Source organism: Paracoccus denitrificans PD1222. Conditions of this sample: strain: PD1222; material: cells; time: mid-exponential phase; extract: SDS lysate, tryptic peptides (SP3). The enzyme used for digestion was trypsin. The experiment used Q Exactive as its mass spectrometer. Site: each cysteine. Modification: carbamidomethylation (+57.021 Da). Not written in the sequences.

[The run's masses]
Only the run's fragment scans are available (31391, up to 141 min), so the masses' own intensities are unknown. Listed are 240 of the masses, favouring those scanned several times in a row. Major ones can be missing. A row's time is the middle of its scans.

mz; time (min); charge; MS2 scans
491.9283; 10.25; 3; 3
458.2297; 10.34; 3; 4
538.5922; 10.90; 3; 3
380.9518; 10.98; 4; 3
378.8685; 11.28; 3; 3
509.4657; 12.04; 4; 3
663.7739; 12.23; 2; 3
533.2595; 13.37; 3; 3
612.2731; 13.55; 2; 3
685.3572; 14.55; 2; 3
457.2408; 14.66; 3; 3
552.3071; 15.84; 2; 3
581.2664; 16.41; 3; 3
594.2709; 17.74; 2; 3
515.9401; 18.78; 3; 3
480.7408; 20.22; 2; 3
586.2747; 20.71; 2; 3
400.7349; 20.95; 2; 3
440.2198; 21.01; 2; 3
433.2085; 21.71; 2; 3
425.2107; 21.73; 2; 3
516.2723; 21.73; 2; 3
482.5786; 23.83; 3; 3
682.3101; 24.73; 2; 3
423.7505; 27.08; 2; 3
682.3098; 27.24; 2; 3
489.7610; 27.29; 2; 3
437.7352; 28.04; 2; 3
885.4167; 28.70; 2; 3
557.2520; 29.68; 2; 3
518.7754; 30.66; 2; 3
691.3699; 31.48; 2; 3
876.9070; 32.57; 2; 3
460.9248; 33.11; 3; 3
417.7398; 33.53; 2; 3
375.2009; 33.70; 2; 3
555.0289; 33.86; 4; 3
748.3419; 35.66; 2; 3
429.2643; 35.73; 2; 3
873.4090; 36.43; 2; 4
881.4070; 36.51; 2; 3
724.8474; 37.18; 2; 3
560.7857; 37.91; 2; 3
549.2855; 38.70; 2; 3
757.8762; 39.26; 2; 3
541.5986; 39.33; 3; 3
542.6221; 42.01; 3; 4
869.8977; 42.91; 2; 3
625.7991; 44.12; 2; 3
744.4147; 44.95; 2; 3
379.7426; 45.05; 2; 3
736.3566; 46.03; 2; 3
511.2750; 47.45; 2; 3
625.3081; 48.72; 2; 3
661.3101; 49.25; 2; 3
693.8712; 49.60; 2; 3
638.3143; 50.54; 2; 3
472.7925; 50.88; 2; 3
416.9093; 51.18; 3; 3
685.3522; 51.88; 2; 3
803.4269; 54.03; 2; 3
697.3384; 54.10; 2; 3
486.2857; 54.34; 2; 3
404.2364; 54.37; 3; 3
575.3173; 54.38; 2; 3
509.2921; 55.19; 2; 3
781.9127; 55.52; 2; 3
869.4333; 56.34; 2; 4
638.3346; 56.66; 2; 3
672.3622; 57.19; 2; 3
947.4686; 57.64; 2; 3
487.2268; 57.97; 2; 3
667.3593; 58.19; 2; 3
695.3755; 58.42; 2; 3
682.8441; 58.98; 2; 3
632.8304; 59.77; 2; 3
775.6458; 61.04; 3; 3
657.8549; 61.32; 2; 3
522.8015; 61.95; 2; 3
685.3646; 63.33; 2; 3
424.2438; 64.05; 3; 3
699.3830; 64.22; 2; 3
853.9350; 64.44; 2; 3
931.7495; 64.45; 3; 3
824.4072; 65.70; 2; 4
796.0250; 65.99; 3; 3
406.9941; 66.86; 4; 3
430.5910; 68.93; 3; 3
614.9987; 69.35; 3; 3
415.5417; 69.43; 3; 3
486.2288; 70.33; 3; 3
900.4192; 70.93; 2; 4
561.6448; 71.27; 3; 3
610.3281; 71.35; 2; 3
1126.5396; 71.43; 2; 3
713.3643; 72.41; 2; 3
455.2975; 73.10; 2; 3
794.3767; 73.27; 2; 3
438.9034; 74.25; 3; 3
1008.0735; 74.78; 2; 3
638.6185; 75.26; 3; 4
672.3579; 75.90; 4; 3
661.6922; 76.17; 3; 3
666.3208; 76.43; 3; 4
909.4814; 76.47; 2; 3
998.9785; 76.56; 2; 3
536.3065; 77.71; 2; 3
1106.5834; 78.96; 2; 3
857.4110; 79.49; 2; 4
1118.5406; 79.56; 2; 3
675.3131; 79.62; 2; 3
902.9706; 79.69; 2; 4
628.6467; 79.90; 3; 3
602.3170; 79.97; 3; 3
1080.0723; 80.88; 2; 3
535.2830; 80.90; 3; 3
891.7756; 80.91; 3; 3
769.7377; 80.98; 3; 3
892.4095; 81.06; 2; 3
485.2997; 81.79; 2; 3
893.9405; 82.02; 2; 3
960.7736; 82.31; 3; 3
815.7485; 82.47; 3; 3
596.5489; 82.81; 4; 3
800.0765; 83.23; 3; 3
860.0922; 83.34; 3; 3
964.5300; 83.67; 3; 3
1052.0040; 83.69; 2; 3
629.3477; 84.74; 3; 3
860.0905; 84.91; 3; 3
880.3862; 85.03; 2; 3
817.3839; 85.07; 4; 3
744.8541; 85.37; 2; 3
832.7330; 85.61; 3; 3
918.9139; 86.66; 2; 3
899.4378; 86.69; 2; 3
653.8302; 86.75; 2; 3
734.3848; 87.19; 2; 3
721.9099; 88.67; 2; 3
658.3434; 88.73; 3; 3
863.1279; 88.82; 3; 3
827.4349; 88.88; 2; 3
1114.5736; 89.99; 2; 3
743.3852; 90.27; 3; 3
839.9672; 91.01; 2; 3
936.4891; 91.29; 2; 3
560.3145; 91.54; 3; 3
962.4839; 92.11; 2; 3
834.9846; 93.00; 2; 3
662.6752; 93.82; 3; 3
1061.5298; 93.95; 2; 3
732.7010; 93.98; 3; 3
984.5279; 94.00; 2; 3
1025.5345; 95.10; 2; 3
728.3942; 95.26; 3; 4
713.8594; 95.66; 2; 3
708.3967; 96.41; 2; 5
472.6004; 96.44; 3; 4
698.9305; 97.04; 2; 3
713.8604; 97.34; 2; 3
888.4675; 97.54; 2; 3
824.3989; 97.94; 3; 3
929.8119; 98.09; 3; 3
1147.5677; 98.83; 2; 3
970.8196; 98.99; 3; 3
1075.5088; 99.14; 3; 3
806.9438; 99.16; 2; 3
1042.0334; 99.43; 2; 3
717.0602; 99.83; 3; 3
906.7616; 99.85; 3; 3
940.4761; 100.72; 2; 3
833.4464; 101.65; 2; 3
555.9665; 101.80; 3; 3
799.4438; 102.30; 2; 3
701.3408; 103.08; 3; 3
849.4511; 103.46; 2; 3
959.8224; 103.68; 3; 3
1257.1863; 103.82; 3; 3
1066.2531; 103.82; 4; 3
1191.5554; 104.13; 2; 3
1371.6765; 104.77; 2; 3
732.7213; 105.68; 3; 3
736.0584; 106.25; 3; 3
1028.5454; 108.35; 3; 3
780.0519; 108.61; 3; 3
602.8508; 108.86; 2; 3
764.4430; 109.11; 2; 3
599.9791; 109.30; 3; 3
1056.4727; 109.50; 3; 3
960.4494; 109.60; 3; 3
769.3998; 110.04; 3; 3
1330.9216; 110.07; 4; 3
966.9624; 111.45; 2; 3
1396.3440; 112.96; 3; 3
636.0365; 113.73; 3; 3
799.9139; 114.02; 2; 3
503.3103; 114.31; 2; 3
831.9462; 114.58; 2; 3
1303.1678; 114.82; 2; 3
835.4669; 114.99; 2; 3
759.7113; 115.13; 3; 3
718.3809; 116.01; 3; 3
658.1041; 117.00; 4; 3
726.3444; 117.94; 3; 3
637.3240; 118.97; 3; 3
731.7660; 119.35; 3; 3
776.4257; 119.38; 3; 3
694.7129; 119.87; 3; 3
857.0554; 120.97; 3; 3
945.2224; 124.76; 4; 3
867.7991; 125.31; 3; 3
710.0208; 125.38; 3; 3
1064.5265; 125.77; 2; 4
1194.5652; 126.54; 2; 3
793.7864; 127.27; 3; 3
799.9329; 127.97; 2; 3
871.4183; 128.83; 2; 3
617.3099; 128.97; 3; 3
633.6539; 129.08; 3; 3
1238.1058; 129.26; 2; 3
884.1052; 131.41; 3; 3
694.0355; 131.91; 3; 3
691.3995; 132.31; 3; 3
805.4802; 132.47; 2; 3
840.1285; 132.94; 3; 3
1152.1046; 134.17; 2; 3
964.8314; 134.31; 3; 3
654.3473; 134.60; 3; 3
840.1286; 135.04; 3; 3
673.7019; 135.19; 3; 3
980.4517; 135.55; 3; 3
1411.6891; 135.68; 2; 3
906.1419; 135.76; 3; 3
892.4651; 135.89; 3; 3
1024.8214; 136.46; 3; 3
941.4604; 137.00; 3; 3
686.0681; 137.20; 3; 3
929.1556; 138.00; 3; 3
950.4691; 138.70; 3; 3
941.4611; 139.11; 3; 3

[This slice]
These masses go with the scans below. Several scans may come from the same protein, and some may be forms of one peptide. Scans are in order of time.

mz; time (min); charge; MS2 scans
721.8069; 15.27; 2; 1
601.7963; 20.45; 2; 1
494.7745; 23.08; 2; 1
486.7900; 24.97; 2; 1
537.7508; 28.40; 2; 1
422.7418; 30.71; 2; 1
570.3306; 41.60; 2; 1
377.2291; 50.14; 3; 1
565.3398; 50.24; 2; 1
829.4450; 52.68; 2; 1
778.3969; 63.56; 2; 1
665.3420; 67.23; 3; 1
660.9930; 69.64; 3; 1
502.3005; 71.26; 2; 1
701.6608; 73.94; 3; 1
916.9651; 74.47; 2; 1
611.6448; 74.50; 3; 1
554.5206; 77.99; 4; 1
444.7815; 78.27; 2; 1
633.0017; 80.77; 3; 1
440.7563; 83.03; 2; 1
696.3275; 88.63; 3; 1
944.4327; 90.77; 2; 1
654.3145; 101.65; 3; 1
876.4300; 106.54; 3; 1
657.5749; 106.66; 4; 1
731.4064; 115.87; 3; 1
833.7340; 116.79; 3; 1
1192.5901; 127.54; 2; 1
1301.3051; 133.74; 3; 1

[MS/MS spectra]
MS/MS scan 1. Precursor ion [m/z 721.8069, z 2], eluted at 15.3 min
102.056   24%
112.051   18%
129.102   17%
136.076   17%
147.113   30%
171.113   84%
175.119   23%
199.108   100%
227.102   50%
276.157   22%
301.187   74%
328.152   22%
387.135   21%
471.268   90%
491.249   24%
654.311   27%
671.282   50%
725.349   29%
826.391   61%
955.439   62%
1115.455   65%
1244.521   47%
Peak identities: 102.056 imm(E), 129.102 y1-H2O, 136.076 imm(Y), 147.113 y1, 171.113 a2, 199.108 b2, 227.102 int(PE), 276.157 y2, 328.152 b3, 387.135 int(PEC), 491.249 y4, 654.311 y5, 671.282 y11²⁺, 725.349 y6, 826.391 y7, 955.439 y8, 1244.521 y10
Best match: TPECETAYNTEK
Certainty: confident, 99%
Source protein: Amino acid/amide ABC transporter substrate-binding protein, HAAT family (Pden_0052, A1AY25)

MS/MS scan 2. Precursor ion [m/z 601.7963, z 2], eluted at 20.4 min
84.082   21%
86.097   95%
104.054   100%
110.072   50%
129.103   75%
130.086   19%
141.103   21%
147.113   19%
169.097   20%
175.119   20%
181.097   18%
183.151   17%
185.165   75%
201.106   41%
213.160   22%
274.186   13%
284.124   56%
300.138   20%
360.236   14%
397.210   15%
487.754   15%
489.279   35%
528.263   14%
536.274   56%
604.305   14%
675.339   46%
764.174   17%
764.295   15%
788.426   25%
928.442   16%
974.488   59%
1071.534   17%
Peak identities: 84.082 imm(K-NH3), 86.097 imm(L/I), 104.054 imm(M), 129.103 y1-H2O, 130.086 y1-NH3, 141.103 int(PA-CO), 147.113 y1, 169.097 int(PA), 201.106 a2, 284.124 int(PAD), 300.138 b3, 360.236 y3, 397.210 int(PADL), 487.754 y9²⁺, 489.279 y4, 536.274 y10²⁺, 604.305 y5, 675.339 y6, 788.426 y7, 974.488 y9, 1071.534 y10
Best match: MPADLADEGRK
Certainty: confident, 99%
Source protein: Uncharacterized protein (Pden_0368, A1AYY8)

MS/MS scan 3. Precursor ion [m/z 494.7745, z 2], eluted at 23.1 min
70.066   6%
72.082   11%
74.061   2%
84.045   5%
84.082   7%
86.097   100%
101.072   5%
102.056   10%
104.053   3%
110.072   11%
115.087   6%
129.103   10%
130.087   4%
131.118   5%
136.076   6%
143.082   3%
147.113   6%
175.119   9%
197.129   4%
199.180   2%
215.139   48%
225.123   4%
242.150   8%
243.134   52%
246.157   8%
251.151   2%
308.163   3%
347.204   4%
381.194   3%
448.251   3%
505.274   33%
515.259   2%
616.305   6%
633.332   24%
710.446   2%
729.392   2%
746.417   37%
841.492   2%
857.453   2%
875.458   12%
Peak identities: 74.061 imm(T), 84.045 imm(E-H2O), 86.097 imm(L/I), 101.072 imm(Q), 102.056 imm(E), 175.119 y1, 215.139 a2, 225.123 b2-H2O, 242.150 int(LQ), 243.134 b2, 246.157 y2, 308.163 y6-H2O²⁺, 347.204 y3, 448.251 y4, 505.274 y5, 616.305 y6-NH3, 633.332 y6, 729.392 y7-NH3, 746.417 y7, 857.453 y8-H2O, 875.458 y8
Best match: IELQGTTAR
Certainty: confident, 99%
Source protein: DUF1080 domain-containing protein (Pden_0210, A1AYI0)

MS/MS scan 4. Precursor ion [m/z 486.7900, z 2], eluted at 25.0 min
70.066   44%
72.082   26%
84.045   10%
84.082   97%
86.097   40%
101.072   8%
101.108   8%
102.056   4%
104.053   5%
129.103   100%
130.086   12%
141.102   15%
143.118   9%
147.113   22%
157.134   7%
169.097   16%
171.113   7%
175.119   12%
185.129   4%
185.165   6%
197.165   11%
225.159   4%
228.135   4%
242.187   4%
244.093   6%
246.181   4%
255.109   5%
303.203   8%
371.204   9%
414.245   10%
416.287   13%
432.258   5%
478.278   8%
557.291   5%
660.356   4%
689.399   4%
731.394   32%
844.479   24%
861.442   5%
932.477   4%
Peak identities: 72.082 imm(V), 84.045 imm(E-H2O), 84.082 imm(K-NH3), 86.097 imm(L/I), 101.108 a1, 102.056 imm(E), 129.103 y1-H2O, 130.086 y1-NH3, 147.113 y1, 225.159 b2-NH3, 242.187 b2, 246.181 y2, 303.203 y3, 416.287 y4, 478.278 precursor-NH3²⁺, 557.291 b5, 660.356 y6, 731.394 y7, 844.479 y8
Best match: KLAEDLGVK
Certainty: confident, 99%
Source protein: Amino acid ABC transporter substrate-binding protein, PAAT family (Pden_4927, A1BBU3)

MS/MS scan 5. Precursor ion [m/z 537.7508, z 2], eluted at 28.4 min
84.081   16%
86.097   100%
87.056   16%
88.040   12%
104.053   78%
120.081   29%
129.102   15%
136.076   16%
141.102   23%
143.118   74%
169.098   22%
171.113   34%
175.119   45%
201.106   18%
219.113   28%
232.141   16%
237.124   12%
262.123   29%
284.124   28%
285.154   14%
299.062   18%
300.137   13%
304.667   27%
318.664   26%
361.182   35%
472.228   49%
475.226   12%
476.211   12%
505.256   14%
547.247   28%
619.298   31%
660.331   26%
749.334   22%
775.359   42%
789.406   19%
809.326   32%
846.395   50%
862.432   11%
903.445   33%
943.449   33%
Relative to scan 2, this peptide measures about 128.09 Da lighter. The peaks in common include that scan's b3. Shifted by that mass: scan 2's y3 to 232.141 (y2 here), y4 to 361.182 (y3 here), y5 to 476.211 (y4 here), y6 to 547.247 (y5 here), y7 to 660.331 (y6 here).
Peak identities: 86.097 imm(L/I), 88.040 imm(D), 104.053 imm(M), 141.102 int(PA-CO), 169.098 int(PA), 175.119 y1, 201.106 a2, 232.141 y2, 284.124 int(PAD), 300.137 b3, 361.182 y3, 472.228 y9²⁺, 476.211 y4, 547.247 y5, 660.331 y6, 775.359 y7, 846.395 y8, 943.449 y9
Best match: MPADLADEGR
Certainty: fairly confident, 90%
Source protein: Uncharacterized protein (Pden_0368, A1AYY8)

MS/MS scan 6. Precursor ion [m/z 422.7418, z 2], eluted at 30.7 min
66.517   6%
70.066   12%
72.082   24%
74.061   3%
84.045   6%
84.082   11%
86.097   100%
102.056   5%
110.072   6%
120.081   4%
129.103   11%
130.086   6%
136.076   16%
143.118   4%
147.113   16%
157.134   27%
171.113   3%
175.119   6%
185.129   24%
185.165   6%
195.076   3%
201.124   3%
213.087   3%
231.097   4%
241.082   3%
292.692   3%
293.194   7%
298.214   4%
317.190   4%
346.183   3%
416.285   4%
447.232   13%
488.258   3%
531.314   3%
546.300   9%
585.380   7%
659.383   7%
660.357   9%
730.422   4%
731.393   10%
Compared with scan 4, this peptide measures about 128.10 Da lighter. The peaks in common include that scan's y1, y4, y6 and y7.
Peak identities: 72.082 imm(V), 84.045 imm(E-H2O), 84.082 imm(K-NH3), 86.097 imm(L/I), 102.056 imm(E), 129.103 y1-H2O, 130.086 y1-NH3, 143.118 int(LG-CO), 147.113 y1, 157.134 a2, 171.113 int(LG), 185.129 b2, 416.285 y4, 531.314 y5, 660.357 y6, 731.393 y7
Best match: LAEDLGVK
Certainty: confident, 99%
Source protein: Amino acid ABC transporter substrate-binding protein, PAAT family (Pden_4927, A1BBU3)
Apparently also in the isolation window: IALVTGGGR (2+), giving 175.119 y1, 298.214 b3, 346.183 y4, 447.232 y5, 546.300 y6, 659.383 y7, 730.422 y8

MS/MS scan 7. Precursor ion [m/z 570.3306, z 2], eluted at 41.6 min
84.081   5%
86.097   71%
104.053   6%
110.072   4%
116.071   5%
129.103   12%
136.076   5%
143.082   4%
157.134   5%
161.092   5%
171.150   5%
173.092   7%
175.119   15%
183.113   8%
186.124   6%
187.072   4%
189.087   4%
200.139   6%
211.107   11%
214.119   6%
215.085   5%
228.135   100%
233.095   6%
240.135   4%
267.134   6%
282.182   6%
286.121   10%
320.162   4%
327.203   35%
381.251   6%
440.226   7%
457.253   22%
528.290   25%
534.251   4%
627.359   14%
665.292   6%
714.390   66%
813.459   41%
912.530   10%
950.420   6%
Peak identities: 86.097 imm(L/I), 175.119 y1, 186.124 int(NV-CO), 200.139 a2, 211.107 b2-NH3, 214.119 int(NV), 228.135 b2, 240.135 int(APA), 327.203 b3, 440.226 y4-NH3, 457.253 y4, 528.290 y5, 627.359 y6, 714.390 y7, 813.459 y8, 912.530 y9
Best match: LNVVSVAPANR
Certainty: confident, 99%
Source protein: Amino acid ABC transporter substrate-binding protein, PAAT family (Pden_4927, A1BBU3)

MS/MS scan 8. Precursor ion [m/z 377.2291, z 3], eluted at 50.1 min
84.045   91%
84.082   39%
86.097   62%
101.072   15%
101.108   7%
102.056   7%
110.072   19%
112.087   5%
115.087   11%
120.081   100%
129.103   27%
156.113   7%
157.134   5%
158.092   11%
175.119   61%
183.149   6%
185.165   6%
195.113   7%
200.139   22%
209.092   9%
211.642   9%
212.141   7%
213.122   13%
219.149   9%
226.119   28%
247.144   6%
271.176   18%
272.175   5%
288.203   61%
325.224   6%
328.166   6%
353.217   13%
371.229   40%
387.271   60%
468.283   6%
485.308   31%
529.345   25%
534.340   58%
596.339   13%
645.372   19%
Peak identities: 84.045 imm(E-H2O), 84.082 imm(K-NH3), 86.097 imm(L/I), 101.072 imm(Q), 101.108 a1, 102.056 imm(E), 112.087 imm(R-NH3), 120.081 imm(F), 158.092 y1-NH3, 175.119 y1, 219.149 int(FV-CO), 226.119 int(PQ), 247.144 int(FV), 271.176 y2-NH3, 288.203 y2, 353.217 b3-H2O, 371.229 b3, 387.271 y3, 468.283 b4, 534.340 y4, 596.339 b5, 645.372 y5-NH3
Best match: KIEPQFVLR
Certainty: confident, 99%
Source protein: Amino acid ABC transporter substrate-binding protein, PAAT family (Pden_4927, A1BBU3)

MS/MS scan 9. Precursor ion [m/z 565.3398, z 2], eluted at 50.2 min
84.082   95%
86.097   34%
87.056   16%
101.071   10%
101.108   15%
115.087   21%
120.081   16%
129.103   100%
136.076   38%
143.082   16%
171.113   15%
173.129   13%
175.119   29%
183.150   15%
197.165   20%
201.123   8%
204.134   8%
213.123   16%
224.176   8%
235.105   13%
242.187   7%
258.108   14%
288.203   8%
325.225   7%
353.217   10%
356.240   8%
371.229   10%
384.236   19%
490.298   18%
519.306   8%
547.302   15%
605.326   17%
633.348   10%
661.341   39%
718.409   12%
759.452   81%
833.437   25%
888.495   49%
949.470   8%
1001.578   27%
The same neutral mass as scan 8, in a different charge state and at about the same time. Shared peaks include scan 8's b3, y1 and y2.
Peak identities: 84.082 imm(K-NH3), 86.097 imm(L/I), 101.071 imm(Q), 101.108 a1, 120.081 imm(F), 175.119 y1, 224.176 b2-H2O, 242.187 b2, 288.203 y2, 353.217 b3-H2O, 371.229 b3, 759.452 y6, 888.495 y7, 1001.578 y8
Best match: KIEPQFVLR
Certainty: confident, 99%
Source protein: Amino acid ABC transporter substrate-binding protein, PAAT family (Pden_4927, A1BBU3)

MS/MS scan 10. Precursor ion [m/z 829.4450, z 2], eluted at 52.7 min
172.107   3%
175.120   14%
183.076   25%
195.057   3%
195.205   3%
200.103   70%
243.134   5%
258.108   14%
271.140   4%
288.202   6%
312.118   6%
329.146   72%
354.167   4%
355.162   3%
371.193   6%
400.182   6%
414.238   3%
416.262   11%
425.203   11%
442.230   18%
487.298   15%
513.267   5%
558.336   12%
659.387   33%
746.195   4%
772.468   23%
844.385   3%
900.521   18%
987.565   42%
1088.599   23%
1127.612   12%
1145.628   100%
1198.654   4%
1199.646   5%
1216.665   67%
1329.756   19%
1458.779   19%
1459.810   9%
Peak identities: 172.107 a2, 175.120 y1, 183.076 b2-NH3, 200.103 b2, 243.134 int(EL), 258.108 int(QE), 271.140 int(AAQ), 288.202 y2, 312.118 b3-NH3, 329.146 b3, 371.193 int(QEL), 414.238 a4, 416.262 y3, 425.203 b4-NH3, 442.230 b4, 487.298 y4, 513.267 b5, 558.336 y5, 659.387 y6, 772.468 y7, 900.521 y8, 987.565 y9, 1088.599 y10, 1127.612 y11-H2O, 1145.628 y11, 1198.654 y12-H2O, 1199.646 y12-NH3, 1216.665 y12, 1329.756 y13, 1458.779 y14
Best match: AQELAGTSQITAAQLR
Certainty: confident, 99%
Source protein: Amino acid/amide ABC transporter substrate-binding protein, HAAT family (Pden_0052, A1AY25)

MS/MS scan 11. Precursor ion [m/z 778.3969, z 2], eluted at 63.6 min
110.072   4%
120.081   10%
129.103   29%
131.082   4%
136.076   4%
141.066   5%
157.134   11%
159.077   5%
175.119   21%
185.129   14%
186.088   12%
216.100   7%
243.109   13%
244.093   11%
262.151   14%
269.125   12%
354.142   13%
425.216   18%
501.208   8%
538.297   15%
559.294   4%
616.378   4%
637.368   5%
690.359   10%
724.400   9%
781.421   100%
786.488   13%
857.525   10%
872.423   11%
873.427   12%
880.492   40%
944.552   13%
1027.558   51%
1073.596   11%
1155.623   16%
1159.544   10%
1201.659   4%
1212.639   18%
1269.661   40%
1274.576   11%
Peak identities: 120.081 imm(F), 131.082 a2, 136.076 imm(Y), 141.066 b2-H2O, 159.077 b2, 175.119 y1, 186.088 int(QG), 216.100 int(SQ), 243.109 int(QGG), 262.151 y2, 269.125 b3-H2O, 425.216 y3, 538.297 y4, 637.368 y5, 690.359 y13-H2O²⁺, 724.400 y6, 781.421 y7, 880.492 y8, 1027.558 y9, 1155.623 y10, 1212.639 y11, 1269.661 y12
Best match: ASQGGQFVGSVLYSR
Certainty: confident, 99%
Source protein: Amino acid/amide ABC transporter substrate-binding protein, HAAT family (Pden_0052, A1AY25)

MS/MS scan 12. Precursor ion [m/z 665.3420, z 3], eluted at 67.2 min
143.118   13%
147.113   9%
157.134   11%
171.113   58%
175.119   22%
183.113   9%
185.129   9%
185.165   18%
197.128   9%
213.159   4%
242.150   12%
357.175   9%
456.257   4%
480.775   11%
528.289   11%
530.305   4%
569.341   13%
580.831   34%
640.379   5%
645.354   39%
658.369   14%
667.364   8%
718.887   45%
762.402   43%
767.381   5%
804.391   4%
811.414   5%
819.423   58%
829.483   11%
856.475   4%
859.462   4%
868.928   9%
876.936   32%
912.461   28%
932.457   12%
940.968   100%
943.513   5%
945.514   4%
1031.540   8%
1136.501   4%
Peak identities: 143.118 a2, 171.113 b2, 175.119 y1, 242.150 b3, 357.175 b4, 480.775 y8²⁺, 528.289 y5, 530.305 int(YLRP), 580.831 y10²⁺, 645.354 y11²⁺, 667.364 y6-NH3, 718.887 y12²⁺, 762.402 y13²⁺, 819.423 y14²⁺, 876.936 y15²⁺, 912.461 y16²⁺, 932.457 y17-NH3²⁺, 940.968 y17²⁺, 943.513 y8-NH3
Best match: IGADNSFESIYLRPANAR
Certainty: confident, 99%
Source protein: DUF1080 domain-containing protein (Pden_0210, A1AYI0)

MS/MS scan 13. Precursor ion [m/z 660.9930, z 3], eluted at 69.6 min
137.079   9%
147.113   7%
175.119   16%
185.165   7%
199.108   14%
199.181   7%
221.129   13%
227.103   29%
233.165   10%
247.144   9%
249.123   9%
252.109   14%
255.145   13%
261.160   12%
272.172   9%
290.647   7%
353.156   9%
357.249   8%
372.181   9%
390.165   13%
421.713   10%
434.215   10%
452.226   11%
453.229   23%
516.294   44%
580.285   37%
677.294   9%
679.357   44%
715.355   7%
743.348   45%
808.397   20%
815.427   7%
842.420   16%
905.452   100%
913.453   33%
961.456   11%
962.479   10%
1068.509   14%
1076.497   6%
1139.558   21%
Peak identities: 175.119 y1, 199.108 int(PE-CO), 227.103 int(PE), 252.109 b2, 255.145 y2-NH3, 272.172 y2, 290.647 b5²⁺, 353.156 b3, 372.181 b6²⁺, 390.165 int(YPE), 421.713 b7²⁺, 434.215 b4-H2O, 452.226 b4, 453.229 y7²⁺, 516.294 y4, 580.285 b5, 679.357 y5, 715.355 a6, 743.348 b6, 808.397 y6, 842.420 b7, 905.452 y7, 913.453 b8, 1068.509 y8, 1139.558 y9
Best match: NHTVQYVAYPEYPFPR
Certainty: confident, 99%
Source protein: DUF1080 domain-containing protein (Pden_0210, A1AYI0)

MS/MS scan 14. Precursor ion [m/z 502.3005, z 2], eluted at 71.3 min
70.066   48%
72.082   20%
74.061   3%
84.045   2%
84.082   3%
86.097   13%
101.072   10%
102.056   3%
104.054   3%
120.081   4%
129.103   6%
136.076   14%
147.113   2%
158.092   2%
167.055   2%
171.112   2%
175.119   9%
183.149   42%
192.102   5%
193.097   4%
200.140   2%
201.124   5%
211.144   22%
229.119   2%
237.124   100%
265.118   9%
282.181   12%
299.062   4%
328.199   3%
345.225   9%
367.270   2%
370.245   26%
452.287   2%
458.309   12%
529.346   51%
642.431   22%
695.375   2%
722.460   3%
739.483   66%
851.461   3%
Peak identities: 70.066 imm(P), 74.061 a1, 86.097 imm(L/I), 136.076 imm(Y), 158.092 y1-NH3, 171.112 int(IG), 175.119 y1, 183.149 int(PL-CO), 211.144 int(PL), 237.124 a2, 265.118 b2, 282.181 int(PLA), 328.199 y3-NH3, 345.225 y3, 370.245 y7²⁺, 452.287 int(PLAIG), 458.309 y4, 529.346 y5, 642.431 y6, 722.460 y7-NH3, 739.483 y7
Best match: TYPLAIGLR
Certainty: confident, 99%
Source protein: Amino acid ABC transporter substrate-binding protein, PAAT family (Pden_4927, A1BBU3)

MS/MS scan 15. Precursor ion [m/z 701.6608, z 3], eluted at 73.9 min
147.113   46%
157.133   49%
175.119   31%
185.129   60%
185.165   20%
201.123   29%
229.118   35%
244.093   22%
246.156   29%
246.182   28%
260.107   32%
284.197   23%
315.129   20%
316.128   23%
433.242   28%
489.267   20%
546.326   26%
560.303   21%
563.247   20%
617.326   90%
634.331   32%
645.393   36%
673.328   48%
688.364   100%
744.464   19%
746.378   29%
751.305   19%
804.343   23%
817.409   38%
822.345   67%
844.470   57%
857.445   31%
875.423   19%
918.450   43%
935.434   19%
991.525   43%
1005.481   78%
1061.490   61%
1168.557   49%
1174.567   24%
Peak identities: 147.113 y1, 244.093 int(QD), 246.182 y2, 260.107 b2, 315.129 int(QDA), 489.267 y4, 560.303 y5, 617.326 y6, 688.364 y7, 751.305 b7, 804.343 b8-H2O, 817.409 y8, 822.345 b8, 918.450 y9, 935.434 b9, 1005.481 y10, 1168.557 y11
Best match: MQDASFAAIYSTEAGAQDVK
Certainty: confident, 99%
Source protein: Uncharacterized protein (Pden_0368, A1AYY8)
Apparently also in the isolation window: ALVAADEDQTVSCVVLTGAGK (3+), giving 185.129 b2, 284.197 b3, 433.242 y5, 546.326 y6, 645.393 y7, 744.464 y8, 991.525 y10

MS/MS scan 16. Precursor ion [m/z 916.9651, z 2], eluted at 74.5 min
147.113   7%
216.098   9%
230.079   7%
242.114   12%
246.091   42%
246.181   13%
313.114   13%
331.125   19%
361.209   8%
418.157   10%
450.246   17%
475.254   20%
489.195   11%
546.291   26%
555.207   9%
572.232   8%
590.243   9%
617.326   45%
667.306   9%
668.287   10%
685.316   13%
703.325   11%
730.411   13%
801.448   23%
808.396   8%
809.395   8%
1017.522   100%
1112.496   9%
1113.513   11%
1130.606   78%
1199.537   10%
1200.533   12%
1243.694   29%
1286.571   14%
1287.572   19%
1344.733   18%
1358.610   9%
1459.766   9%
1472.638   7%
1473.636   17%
Peak identities: 147.113 y1, 216.098 int(TN), 230.079 int(ND), 242.114 b3-H2O, 246.181 y2, 313.114 int(TND-H2O), 331.125 int(TND), 361.209 y3, 418.157 int(STND), 475.254 y4, 489.195 b5, 546.291 y5, 572.232 b6-H2O, 590.243 b6, 617.326 y6, 685.316 b7-H2O, 703.325 b7, 730.411 y7, 801.448 y8, 1017.522 y10, 1130.606 y11, 1243.694 y12, 1344.733 y13, 1459.766 y14
Best match: ASTNDTLITDAIAANDVK
Certainty: confident, 99%
Source protein: Amino acid ABC transporter substrate-binding protein, PAAT family (Pden_4927, A1BBU3)

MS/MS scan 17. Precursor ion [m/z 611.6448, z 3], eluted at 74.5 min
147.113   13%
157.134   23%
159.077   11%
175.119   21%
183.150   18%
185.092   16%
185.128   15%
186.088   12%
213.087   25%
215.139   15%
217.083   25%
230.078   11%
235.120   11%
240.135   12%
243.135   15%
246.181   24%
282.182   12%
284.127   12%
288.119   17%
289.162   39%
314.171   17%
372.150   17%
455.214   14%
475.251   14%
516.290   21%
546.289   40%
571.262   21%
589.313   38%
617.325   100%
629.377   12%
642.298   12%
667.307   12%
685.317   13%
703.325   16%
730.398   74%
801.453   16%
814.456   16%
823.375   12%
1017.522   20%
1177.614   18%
The same neutral mass as scan 16, at another charge and at about the same time. The peaks in common include scan 16's b7, y1, y2, y4, y5, y6, y8 and y10.
Peak identities: 147.113 y1, 157.134 int(AI-CO), 159.077 b2, 185.128 int(AI), 186.088 int(AN), 215.139 int(TL), 217.083 int(DT), 230.078 int(ND), 246.181 y2, 288.119 int(TDA), 372.150 int(AAND), 475.251 y4, 546.289 y5, 617.325 y6, 685.317 b7-H2O, 703.325 b7, 801.453 y8, 1017.522 y10
Best match: ASTNDTLITDAIAANDVK
Certainty: confident, 99%
Source protein: Amino acid ABC transporter substrate-binding protein, PAAT family (Pden_4927, A1BBU3)

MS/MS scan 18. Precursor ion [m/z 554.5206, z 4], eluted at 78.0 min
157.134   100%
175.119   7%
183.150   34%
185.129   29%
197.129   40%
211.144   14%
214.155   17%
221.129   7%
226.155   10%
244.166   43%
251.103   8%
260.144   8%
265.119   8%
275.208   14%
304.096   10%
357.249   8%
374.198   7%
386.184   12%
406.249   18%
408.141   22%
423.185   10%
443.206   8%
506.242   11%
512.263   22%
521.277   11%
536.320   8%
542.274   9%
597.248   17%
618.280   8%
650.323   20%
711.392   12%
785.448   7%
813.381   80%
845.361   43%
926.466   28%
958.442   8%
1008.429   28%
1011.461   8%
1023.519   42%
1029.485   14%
Peak identities: 157.134 a2, 183.150 int(PI-CO), 185.129 b2, 211.144 int(PI), 260.144 int(MK), 275.208 y2, 304.096 int(GMD), 386.184 int(TFH), 406.249 y3, 408.141 int(YED), 443.206 int(TFHG), 506.242 b10-H2O²⁺, 512.263 y8²⁺, 521.277 y4, 618.280 int(PIYED), 650.323 y5, 813.381 y6, 926.466 y7, 1023.519 y8, 1029.485 b10
Best match: ALTFHGVGMDYPIYEDMKK
Certainty: confident, 99%
Source protein: Amino acid/amide ABC transporter substrate-binding protein, HAAT family (Pden_0052, A1AY25)

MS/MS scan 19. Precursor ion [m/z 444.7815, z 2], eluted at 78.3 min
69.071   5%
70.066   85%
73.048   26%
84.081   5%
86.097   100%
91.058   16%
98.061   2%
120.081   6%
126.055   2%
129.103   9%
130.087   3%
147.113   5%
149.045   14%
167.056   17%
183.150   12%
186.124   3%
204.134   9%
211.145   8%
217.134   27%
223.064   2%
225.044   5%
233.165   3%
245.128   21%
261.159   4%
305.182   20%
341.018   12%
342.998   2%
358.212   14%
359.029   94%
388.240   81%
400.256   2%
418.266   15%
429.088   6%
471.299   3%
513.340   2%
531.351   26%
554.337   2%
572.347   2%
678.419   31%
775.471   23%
Peak identities: 70.066 imm(P), 84.081 imm(K-NH3), 86.097 imm(L/I), 120.081 imm(F), 129.103 y1-H2O, 130.087 y1-NH3, 147.113 y1, 183.150 a2, 186.124 y2-H2O, 204.134 y2, 211.145 b2, 217.134 int(PF-CO), 233.165 int(FL-CO), 245.128 int(PF), 261.159 int(FL), 305.182 y3, 358.212 b3, 388.240 y7²⁺, 400.256 y4-H2O, 418.266 y4, 471.299 b4, 513.340 y5-H2O, 531.351 y5, 572.347 int(PFLLT), 678.419 y6, 775.471 y7
Best match: IPFLLTGK
Certainty: confident, 99%
Source protein: Amino acid ABC transporter substrate-binding protein, PAAT family (Pden_4927, A1BBU3)

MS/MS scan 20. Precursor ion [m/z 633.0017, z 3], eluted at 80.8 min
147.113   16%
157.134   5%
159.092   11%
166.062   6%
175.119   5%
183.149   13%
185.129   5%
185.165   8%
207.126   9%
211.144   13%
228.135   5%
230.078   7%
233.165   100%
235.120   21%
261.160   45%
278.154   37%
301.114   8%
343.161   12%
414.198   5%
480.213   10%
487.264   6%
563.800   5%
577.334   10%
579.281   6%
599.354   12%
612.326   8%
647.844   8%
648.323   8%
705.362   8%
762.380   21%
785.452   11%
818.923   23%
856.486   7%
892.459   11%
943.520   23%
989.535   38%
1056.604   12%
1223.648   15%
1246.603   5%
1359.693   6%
Peak identities: 147.113 y1, 207.126 int(PH-CO), 228.135 int(IN), 230.078 int(ND), 233.165 a2, 235.120 int(PH), 261.160 b2, 278.154 y2, 301.114 int(NDA), 343.161 int(IND), 414.198 int(INDA), 480.213 y4, 563.800 y10²⁺, 579.281 y5, 612.326 y11²⁺, 647.844 y12²⁺, 705.362 y13²⁺, 762.380 y14²⁺, 818.923 y15²⁺, 892.459 y16²⁺, 989.535 y9, 1223.648 y11
Best match: LFINDAPHPTLVVSDMK
Certainty: confident, 99%
Source protein: DUF1080 domain-containing protein (Pden_0210, A1AYI0)
Apparently also in the isolation window: LPLSASVPDVIR (2+), giving 175.119 y1, 211.144 b2, 599.354 y5, 785.452 y7, 856.486 y8, 943.520 y9, 1056.604 y10

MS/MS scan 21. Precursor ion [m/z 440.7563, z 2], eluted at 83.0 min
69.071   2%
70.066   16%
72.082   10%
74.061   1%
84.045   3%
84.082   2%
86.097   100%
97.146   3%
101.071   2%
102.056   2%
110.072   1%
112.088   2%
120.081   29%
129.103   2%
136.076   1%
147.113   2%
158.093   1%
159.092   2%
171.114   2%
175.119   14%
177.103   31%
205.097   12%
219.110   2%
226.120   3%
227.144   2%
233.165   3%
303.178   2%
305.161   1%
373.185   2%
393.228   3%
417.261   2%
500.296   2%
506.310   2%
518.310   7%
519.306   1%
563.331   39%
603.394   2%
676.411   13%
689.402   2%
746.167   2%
Peak identities: 86.097 imm(L/I), 112.088 imm(R-NH3), 120.081 imm(F), 158.093 y1-NH3, 171.114 int(IG), 175.119 y1, 177.103 a2, 205.097 b2, 305.161 y2-NH3, 393.228 y3, 506.310 y4, 563.331 y5, 676.411 y6
Best match: GFIGLAFR
Certainty: confident, 99%
Source protein: DUF1080 domain-containing protein (Pden_0210, A1AYI0)

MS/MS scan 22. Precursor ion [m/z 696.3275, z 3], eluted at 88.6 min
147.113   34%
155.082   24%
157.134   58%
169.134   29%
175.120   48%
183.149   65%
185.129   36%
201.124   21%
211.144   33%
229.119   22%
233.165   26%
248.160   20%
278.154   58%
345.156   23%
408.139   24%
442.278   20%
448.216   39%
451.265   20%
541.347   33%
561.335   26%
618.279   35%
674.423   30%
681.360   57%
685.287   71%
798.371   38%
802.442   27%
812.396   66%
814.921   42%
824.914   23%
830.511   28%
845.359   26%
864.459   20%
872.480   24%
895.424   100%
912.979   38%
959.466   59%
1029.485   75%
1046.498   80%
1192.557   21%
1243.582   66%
Relative to scan 18, this peptide measures about 128.09 Da lighter. Shared peaks include scan 18's b2 and b10. Moved by the same mass: that scan's y2 to 147.113 (y1 here), y3 to 278.154 (y2 here), y6 to 685.287 (y5 here), y7 to 798.371 (y6 here), y8 to 895.424 (y7 here).
Peak identities: 147.113 y1, 157.134 a2, 185.129 b2, 278.154 y2, 408.139 int(YED), 448.216 y7²⁺, 618.279 int(PIYED), 685.287 y5, 798.371 y6, 895.424 y7, 1029.485 b10, 1192.557 b11
Best match: ALTFHGVGMDYPIYEDMK
Certainty: fairly confident, 90%
Source protein: Amino acid/amide ABC transporter substrate-binding protein, HAAT family (Pden_0052, A1AY25)

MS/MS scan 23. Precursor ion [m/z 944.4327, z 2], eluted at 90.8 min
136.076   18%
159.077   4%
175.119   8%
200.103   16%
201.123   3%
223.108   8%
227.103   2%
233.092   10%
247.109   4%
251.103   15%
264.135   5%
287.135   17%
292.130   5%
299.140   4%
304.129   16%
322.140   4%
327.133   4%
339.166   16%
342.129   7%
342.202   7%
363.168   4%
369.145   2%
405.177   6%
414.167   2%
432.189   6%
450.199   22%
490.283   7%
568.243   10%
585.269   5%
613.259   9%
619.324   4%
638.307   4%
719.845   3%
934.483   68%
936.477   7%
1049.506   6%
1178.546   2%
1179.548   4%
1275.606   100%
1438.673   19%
Peak identities: 136.076 imm(Y), 159.077 int(SA), 175.119 y1, 200.103 int(AQ), 223.108 a2, 227.103 int(PE), 233.092 b2-H2O, 251.103 b2, 264.135 int(QY-CO), 287.135 int(SAQ), 292.130 int(QY), 304.129 b3-H2O, 322.140 b3, 342.129 int(PED), 363.168 int(AQY), 432.189 b4-H2O, 450.199 b4, 490.283 y4, 585.269 a5, 613.259 b5, 619.324 y5, 638.307 y11²⁺, 719.845 y12²⁺, 934.483 y8, 1049.506 y9, 1178.546 y10, 1275.606 y11, 1438.673 y12
Best match: YSAQYPEDPAFEALMR
Certainty: confident, 99%
Source protein: Uncharacterized protein (Pden_0368, A1AYY8)

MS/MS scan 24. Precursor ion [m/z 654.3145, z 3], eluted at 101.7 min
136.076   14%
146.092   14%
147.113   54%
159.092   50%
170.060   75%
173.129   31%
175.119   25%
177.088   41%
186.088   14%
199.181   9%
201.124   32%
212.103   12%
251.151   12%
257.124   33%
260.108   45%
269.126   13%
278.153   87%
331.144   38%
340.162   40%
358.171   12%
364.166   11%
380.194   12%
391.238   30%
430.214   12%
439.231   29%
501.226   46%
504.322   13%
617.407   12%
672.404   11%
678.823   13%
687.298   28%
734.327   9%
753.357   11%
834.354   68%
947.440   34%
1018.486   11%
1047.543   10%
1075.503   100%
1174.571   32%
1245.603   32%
Peak identities: 147.113 y1, 173.129 int(TV-CO), 186.088 int(GQ), 201.124 int(TV), 257.124 b3, 260.108 int(MQ), 331.144 int(MQA), 340.162 b4-H2O, 358.171 b4, 364.166 y3, 430.214 int(VMQA), 439.231 b5-H2O, 501.226 y4, 678.823 y13-NH3²⁺, 687.298 y6, 834.354 y7, 947.440 y8, 1018.486 y9, 1075.503 y10, 1174.571 y11, 1245.603 y12
Best match: AGQTVMQAVGALFADHGCK
Certainty: confident, 99%
Source protein: PPC domain-containing protein (Pden_4821, A1BBI8)

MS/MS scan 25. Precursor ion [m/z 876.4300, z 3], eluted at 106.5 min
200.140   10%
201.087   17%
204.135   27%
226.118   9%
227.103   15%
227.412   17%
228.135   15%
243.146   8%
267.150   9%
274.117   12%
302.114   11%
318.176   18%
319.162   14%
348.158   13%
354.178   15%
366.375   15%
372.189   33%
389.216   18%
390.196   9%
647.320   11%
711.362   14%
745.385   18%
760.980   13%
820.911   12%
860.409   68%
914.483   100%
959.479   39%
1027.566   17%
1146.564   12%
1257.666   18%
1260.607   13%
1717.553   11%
Peak identities: 200.140 int(NL-CO), 204.135 y2, 226.118 b2-NH3, 227.103 int(EP), 228.135 int(NL), 243.146 b2, 274.117 int(DW-CO), 302.114 int(DW), 318.176 y3, 354.178 b3-H2O, 372.189 b3, 389.216 y4, 711.362 b6, 745.385 y7, 860.409 y8, 959.479 y9, 1146.564 b19-H2O²⁺
Best match: KNEPELKDWLDNWVDENLANGK
Certainty: fairly confident, 90%
Source protein: Amino acid ABC transporter substrate-binding protein, PAAT family (Pden_4927, A1BBU3)
Apparently also in the isolation window: AEFFTELPGIEEEIK (2+), giving 201.087 b2, 348.158 b3, 914.483 y8, 1027.566 y9, 1257.666 y11

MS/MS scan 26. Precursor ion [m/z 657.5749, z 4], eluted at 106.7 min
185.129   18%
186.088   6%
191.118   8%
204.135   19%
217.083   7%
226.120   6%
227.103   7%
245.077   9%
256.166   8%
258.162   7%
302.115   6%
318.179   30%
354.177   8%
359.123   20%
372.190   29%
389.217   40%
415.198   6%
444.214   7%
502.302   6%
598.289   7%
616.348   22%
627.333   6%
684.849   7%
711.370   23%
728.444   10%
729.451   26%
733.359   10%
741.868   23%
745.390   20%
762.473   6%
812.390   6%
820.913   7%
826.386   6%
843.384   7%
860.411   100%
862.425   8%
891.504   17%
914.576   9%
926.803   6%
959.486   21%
Same neutral mass as scan 25, in a different charge state and at about the same time. Shared peaks include that scan's b3, b6, y2, y3, y4, y7, y8 and y9.
Peak identities: 185.129 int(LA), 186.088 int(AN), 204.135 y2, 217.083 int(DE-CO), 226.120 b2-NH3, 227.103 int(EP), 245.077 int(DE), 302.115 int(DW), 318.179 y3, 354.177 b3-H2O, 359.123 int(DEN), 372.190 b3, 389.217 y4, 415.198 int(DWL), 502.302 y5, 598.289 b5, 616.348 y6, 627.333 b10²⁺, 684.849 b11²⁺, 711.370 b6, 733.359 b12-NH3²⁺, 741.868 b12²⁺, 745.390 y7, 843.384 y8-NH3, 860.411 y8, 959.486 y9
Best match: KNEPELKDWLDNWVDENLANGK
Certainty: confident, 99%
Source protein: Amino acid ABC transporter substrate-binding protein, PAAT family (Pden_4927, A1BBU3)

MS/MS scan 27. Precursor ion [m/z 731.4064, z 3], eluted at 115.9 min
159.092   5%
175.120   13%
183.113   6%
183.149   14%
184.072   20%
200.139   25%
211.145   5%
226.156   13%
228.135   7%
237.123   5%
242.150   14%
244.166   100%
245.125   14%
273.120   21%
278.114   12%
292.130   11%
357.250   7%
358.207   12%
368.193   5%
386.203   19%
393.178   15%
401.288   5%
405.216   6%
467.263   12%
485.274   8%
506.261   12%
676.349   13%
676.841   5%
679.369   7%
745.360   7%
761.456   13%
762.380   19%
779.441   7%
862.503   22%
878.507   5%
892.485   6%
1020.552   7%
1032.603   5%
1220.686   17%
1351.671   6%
Peak identities: 183.149 int(PL-CO), 184.072 b3-H2O, 211.145 int(PL), 226.156 y2-H2O, 242.150 int(QL), 244.166 y2, 245.125 a4, 273.120 b4, 278.114 int(YN), 292.130 int(YQ), 357.250 y3, 358.207 a5, 368.193 b5-H2O, 386.203 b5, 393.178 int(TYQ), 405.216 int(YQL), 467.263 b6-H2O, 485.274 b6, 506.261 int(ITYQ), 761.456 y6, 762.380 b8, 862.503 y7, 1032.603 y9, 1220.686 y11
Best match: GSGALVYNPLSTGITYQLIPK
Certainty: confident, 99%
Source protein: Amino acid/amide ABC transporter substrate-binding protein, HAAT family (Pden_0052, A1AY25)

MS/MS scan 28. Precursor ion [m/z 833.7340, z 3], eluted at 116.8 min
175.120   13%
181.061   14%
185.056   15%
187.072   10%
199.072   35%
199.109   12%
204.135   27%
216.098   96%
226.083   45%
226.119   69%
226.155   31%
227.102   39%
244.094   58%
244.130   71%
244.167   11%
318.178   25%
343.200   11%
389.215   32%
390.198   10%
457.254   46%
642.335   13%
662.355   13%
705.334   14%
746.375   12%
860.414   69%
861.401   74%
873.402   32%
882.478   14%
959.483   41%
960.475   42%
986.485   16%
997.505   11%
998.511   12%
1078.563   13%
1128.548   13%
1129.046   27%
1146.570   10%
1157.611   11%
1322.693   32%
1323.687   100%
Relative to scan 25, this peptide measures about 128.09 Da lighter. The peaks in common include that scan's y2, y3, y4, y8 and y9. Moved by the same mass: scan 25's b3 to 244.094 (b2 here).
Peak identities: 204.135 y2, 216.098 a2, 226.083 b2-H2O, 244.094 b2, 318.178 y3, 389.215 y4, 860.414 y8, 959.483 y9, 1128.548 y19²⁺, 1129.046 y19²⁺ iso1
Best match: NEPELKDWLDNWVDENLANGK
Certainty: fairly confident, 90%
Source protein: Amino acid ABC transporter substrate-binding protein, PAAT family (Pden_4927, A1BBU3)

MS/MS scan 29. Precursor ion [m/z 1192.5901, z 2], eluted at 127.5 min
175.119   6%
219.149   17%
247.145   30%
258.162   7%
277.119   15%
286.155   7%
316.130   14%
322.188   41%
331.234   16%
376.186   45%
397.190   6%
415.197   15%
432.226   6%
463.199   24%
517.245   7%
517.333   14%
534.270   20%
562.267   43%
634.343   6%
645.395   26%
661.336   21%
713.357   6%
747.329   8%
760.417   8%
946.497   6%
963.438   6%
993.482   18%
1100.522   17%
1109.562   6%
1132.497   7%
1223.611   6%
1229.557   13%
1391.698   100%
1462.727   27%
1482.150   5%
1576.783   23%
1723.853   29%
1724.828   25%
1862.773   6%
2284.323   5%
Peak identities: 219.149 a2, 247.145 b2, 258.162 int(WV-CO), 277.119 int(FE), 286.155 int(WV), 316.130 int(EW), 331.234 y3, 376.186 b3, 397.190 int(EWV-H2O), 415.197 int(EWV), 432.226 int(VFNA), 463.199 int(FEW), 517.333 y5, 534.270 a4, 562.267 b4, 645.395 y7, 661.336 b5, 760.417 y8, 946.497 y9, 993.482 b8, 1109.562 y10, 1223.611 y11, 1391.698 y13, 1462.727 y14, 1576.783 y15, 1723.853 y16
Best match: VFEWVFNAPANYWDGASVAIK
Certainty: confident, 99%
Source protein: Amino acid/amide ABC transporter substrate-binding protein, HAAT family (Pden_0052, A1AY25)

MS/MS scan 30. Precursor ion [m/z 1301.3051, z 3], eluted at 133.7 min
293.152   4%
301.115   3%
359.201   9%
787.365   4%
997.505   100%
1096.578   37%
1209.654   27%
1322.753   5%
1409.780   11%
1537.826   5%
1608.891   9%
Peak identities: 301.115 int(DNA), 359.201 y3, 787.365 y7, 997.505 y9, 1096.578 y10, 1209.654 y11, 1322.753 y12, 1409.780 y13, 1537.826 y14, 1608.891 y15
Best match: YDDNAMTTNAVLSGQHDVYVVAQSLLVPINEANPSR
Certainty: fairly confident, 90%
Source protein: Amino acid ABC transporter substrate-binding protein, PAAT family (Pden_4927, A1BBU3)

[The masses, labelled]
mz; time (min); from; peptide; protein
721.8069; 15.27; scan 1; TPECETAYNTEK; Amino acid/amide ABC transporter substrate-binding protein, HAAT family (A1AY25)
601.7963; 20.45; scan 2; MPADLADEGRK; Uncharacterized protein (A1AYY8)
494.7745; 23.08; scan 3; IELQGTTAR; DUF1080 domain-containing protein (A1AYI0)
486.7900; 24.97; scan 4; KLAEDLGVK; Amino acid ABC transporter substrate-binding protein, PAAT family (A1BBU3)
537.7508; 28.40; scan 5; MPADLADEGR; Uncharacterized protein (A1AYY8)
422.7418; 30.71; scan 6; LAEDLGVK; Amino acid ABC transporter substrate-binding protein, PAAT family (A1BBU3)
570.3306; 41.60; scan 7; LNVVSVAPANR; Amino acid ABC transporter substrate-binding protein, PAAT family (A1BBU3)
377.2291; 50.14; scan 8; KIEPQFVLR; Amino acid ABC transporter substrate-binding protein, PAAT family (A1BBU3)
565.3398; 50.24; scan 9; KIEPQFVLR; Amino acid ABC transporter substrate-binding protein, PAAT family (A1BBU3)
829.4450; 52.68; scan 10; AQELAGTSQITAAQLR; Amino acid/amide ABC transporter substrate-binding protein, HAAT family (A1AY25)
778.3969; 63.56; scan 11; ASQGGQFVGSVLYSR; Amino acid/amide ABC transporter substrate-binding protein, HAAT family (A1AY25)
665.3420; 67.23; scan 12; IGADNSFESIYLRPANAR; DUF1080 domain-containing protein (A1AYI0)
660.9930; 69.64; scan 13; NHTVQYVAYPEYPFPR; DUF1080 domain-containing protein (A1AYI0)
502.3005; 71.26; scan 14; TYPLAIGLR; Amino acid ABC transporter substrate-binding protein, PAAT family (A1BBU3)
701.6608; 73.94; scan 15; MQDASFAAIYSTEAGAQDVK; Uncharacterized protein (A1AYY8)
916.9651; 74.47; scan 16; ASTNDTLITDAIAANDVK; Amino acid ABC transporter substrate-binding protein, PAAT family (A1BBU3)
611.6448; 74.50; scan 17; ASTNDTLITDAIAANDVK; Amino acid ABC transporter substrate-binding protein, PAAT family (A1BBU3)
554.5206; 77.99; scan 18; ALTFHGVGMDYPIYEDMKK; Amino acid/amide ABC transporter substrate-binding protein, HAAT family (A1AY25)
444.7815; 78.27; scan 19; IPFLLTGK; Amino acid ABC transporter substrate-binding protein, PAAT family (A1BBU3)
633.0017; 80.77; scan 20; LFINDAPHPTLVVSDMK; DUF1080 domain-containing protein (A1AYI0)
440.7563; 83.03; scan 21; GFIGLAFR; DUF1080 domain-containing protein (A1AYI0)
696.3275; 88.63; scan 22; ALTFHGVGMDYPIYEDMK; Amino acid/amide ABC transporter substrate-binding protein, HAAT family (A1AY25)
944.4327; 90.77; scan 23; YSAQYPEDPAFEALMR; Uncharacterized protein (A1AYY8)
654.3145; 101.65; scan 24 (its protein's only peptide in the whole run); AGQTVMQAVGALFADHGCK; PPC domain-containing protein (A1BBI8) (rests on one peptide)
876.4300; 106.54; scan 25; KNEPELKDWLDNWVDENLANGK; Amino acid ABC transporter substrate-binding protein, PAAT family (A1BBU3)
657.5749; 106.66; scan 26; KNEPELKDWLDNWVDENLANGK; Amino acid ABC transporter substrate-binding protein, PAAT family (A1BBU3)
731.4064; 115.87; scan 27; GSGALVYNPLSTGITYQLIPK; Amino acid/amide ABC transporter substrate-binding protein, HAAT family (A1AY25)
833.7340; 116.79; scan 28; NEPELKDWLDNWVDENLANGK; Amino acid ABC transporter substrate-binding protein, PAAT family (A1BBU3)
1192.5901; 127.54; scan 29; VFEWVFNAPANYWDGASVAIK; Amino acid/amide ABC transporter substrate-binding protein, HAAT family (A1AY25)
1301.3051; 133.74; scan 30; YDDNAMTTNAVLSGQHDVYVVAQSLLVPINEANPSR; Amino acid ABC transporter substrate-binding protein, PAAT family (A1BBU3)

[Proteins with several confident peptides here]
- Scans 1, 10, 11, 18, 22, 27 and 29: 7 peptides of Amino acid/amide ABC transporter substrate-binding protein, HAAT family (Pden_0052, A1AY25). These scans cover residues 67-78, 88-108, 131-151, 271-289, 297-311 and 326-341 of its 426 residues.
- Scans 2, 5, 15 and 23: 4 peptides of Uncharacterized protein (Pden_0368, A1AYY8). These scans cover residues 92-111, 123-133 and 152-167 of its 175 residues.
- Scans 3, 12, 13, 20 and 21: 5 peptides of DUF1080 domain-containing protein (Pden_0210, A1AYI0). These scans cover residues 74-99, 107-122 and 147-172 of its 202 residues.
- Scans 4, 6, 7, 8, 9, 14, 16, 17, 19, 25, 26, 28 and 30: 10 peptides of Amino acid ABC transporter substrate-binding protein, PAAT family (Pden_4927, A1BBU3). These scans cover residues 66-93, 148-165 and 171-246 of its 266 residues.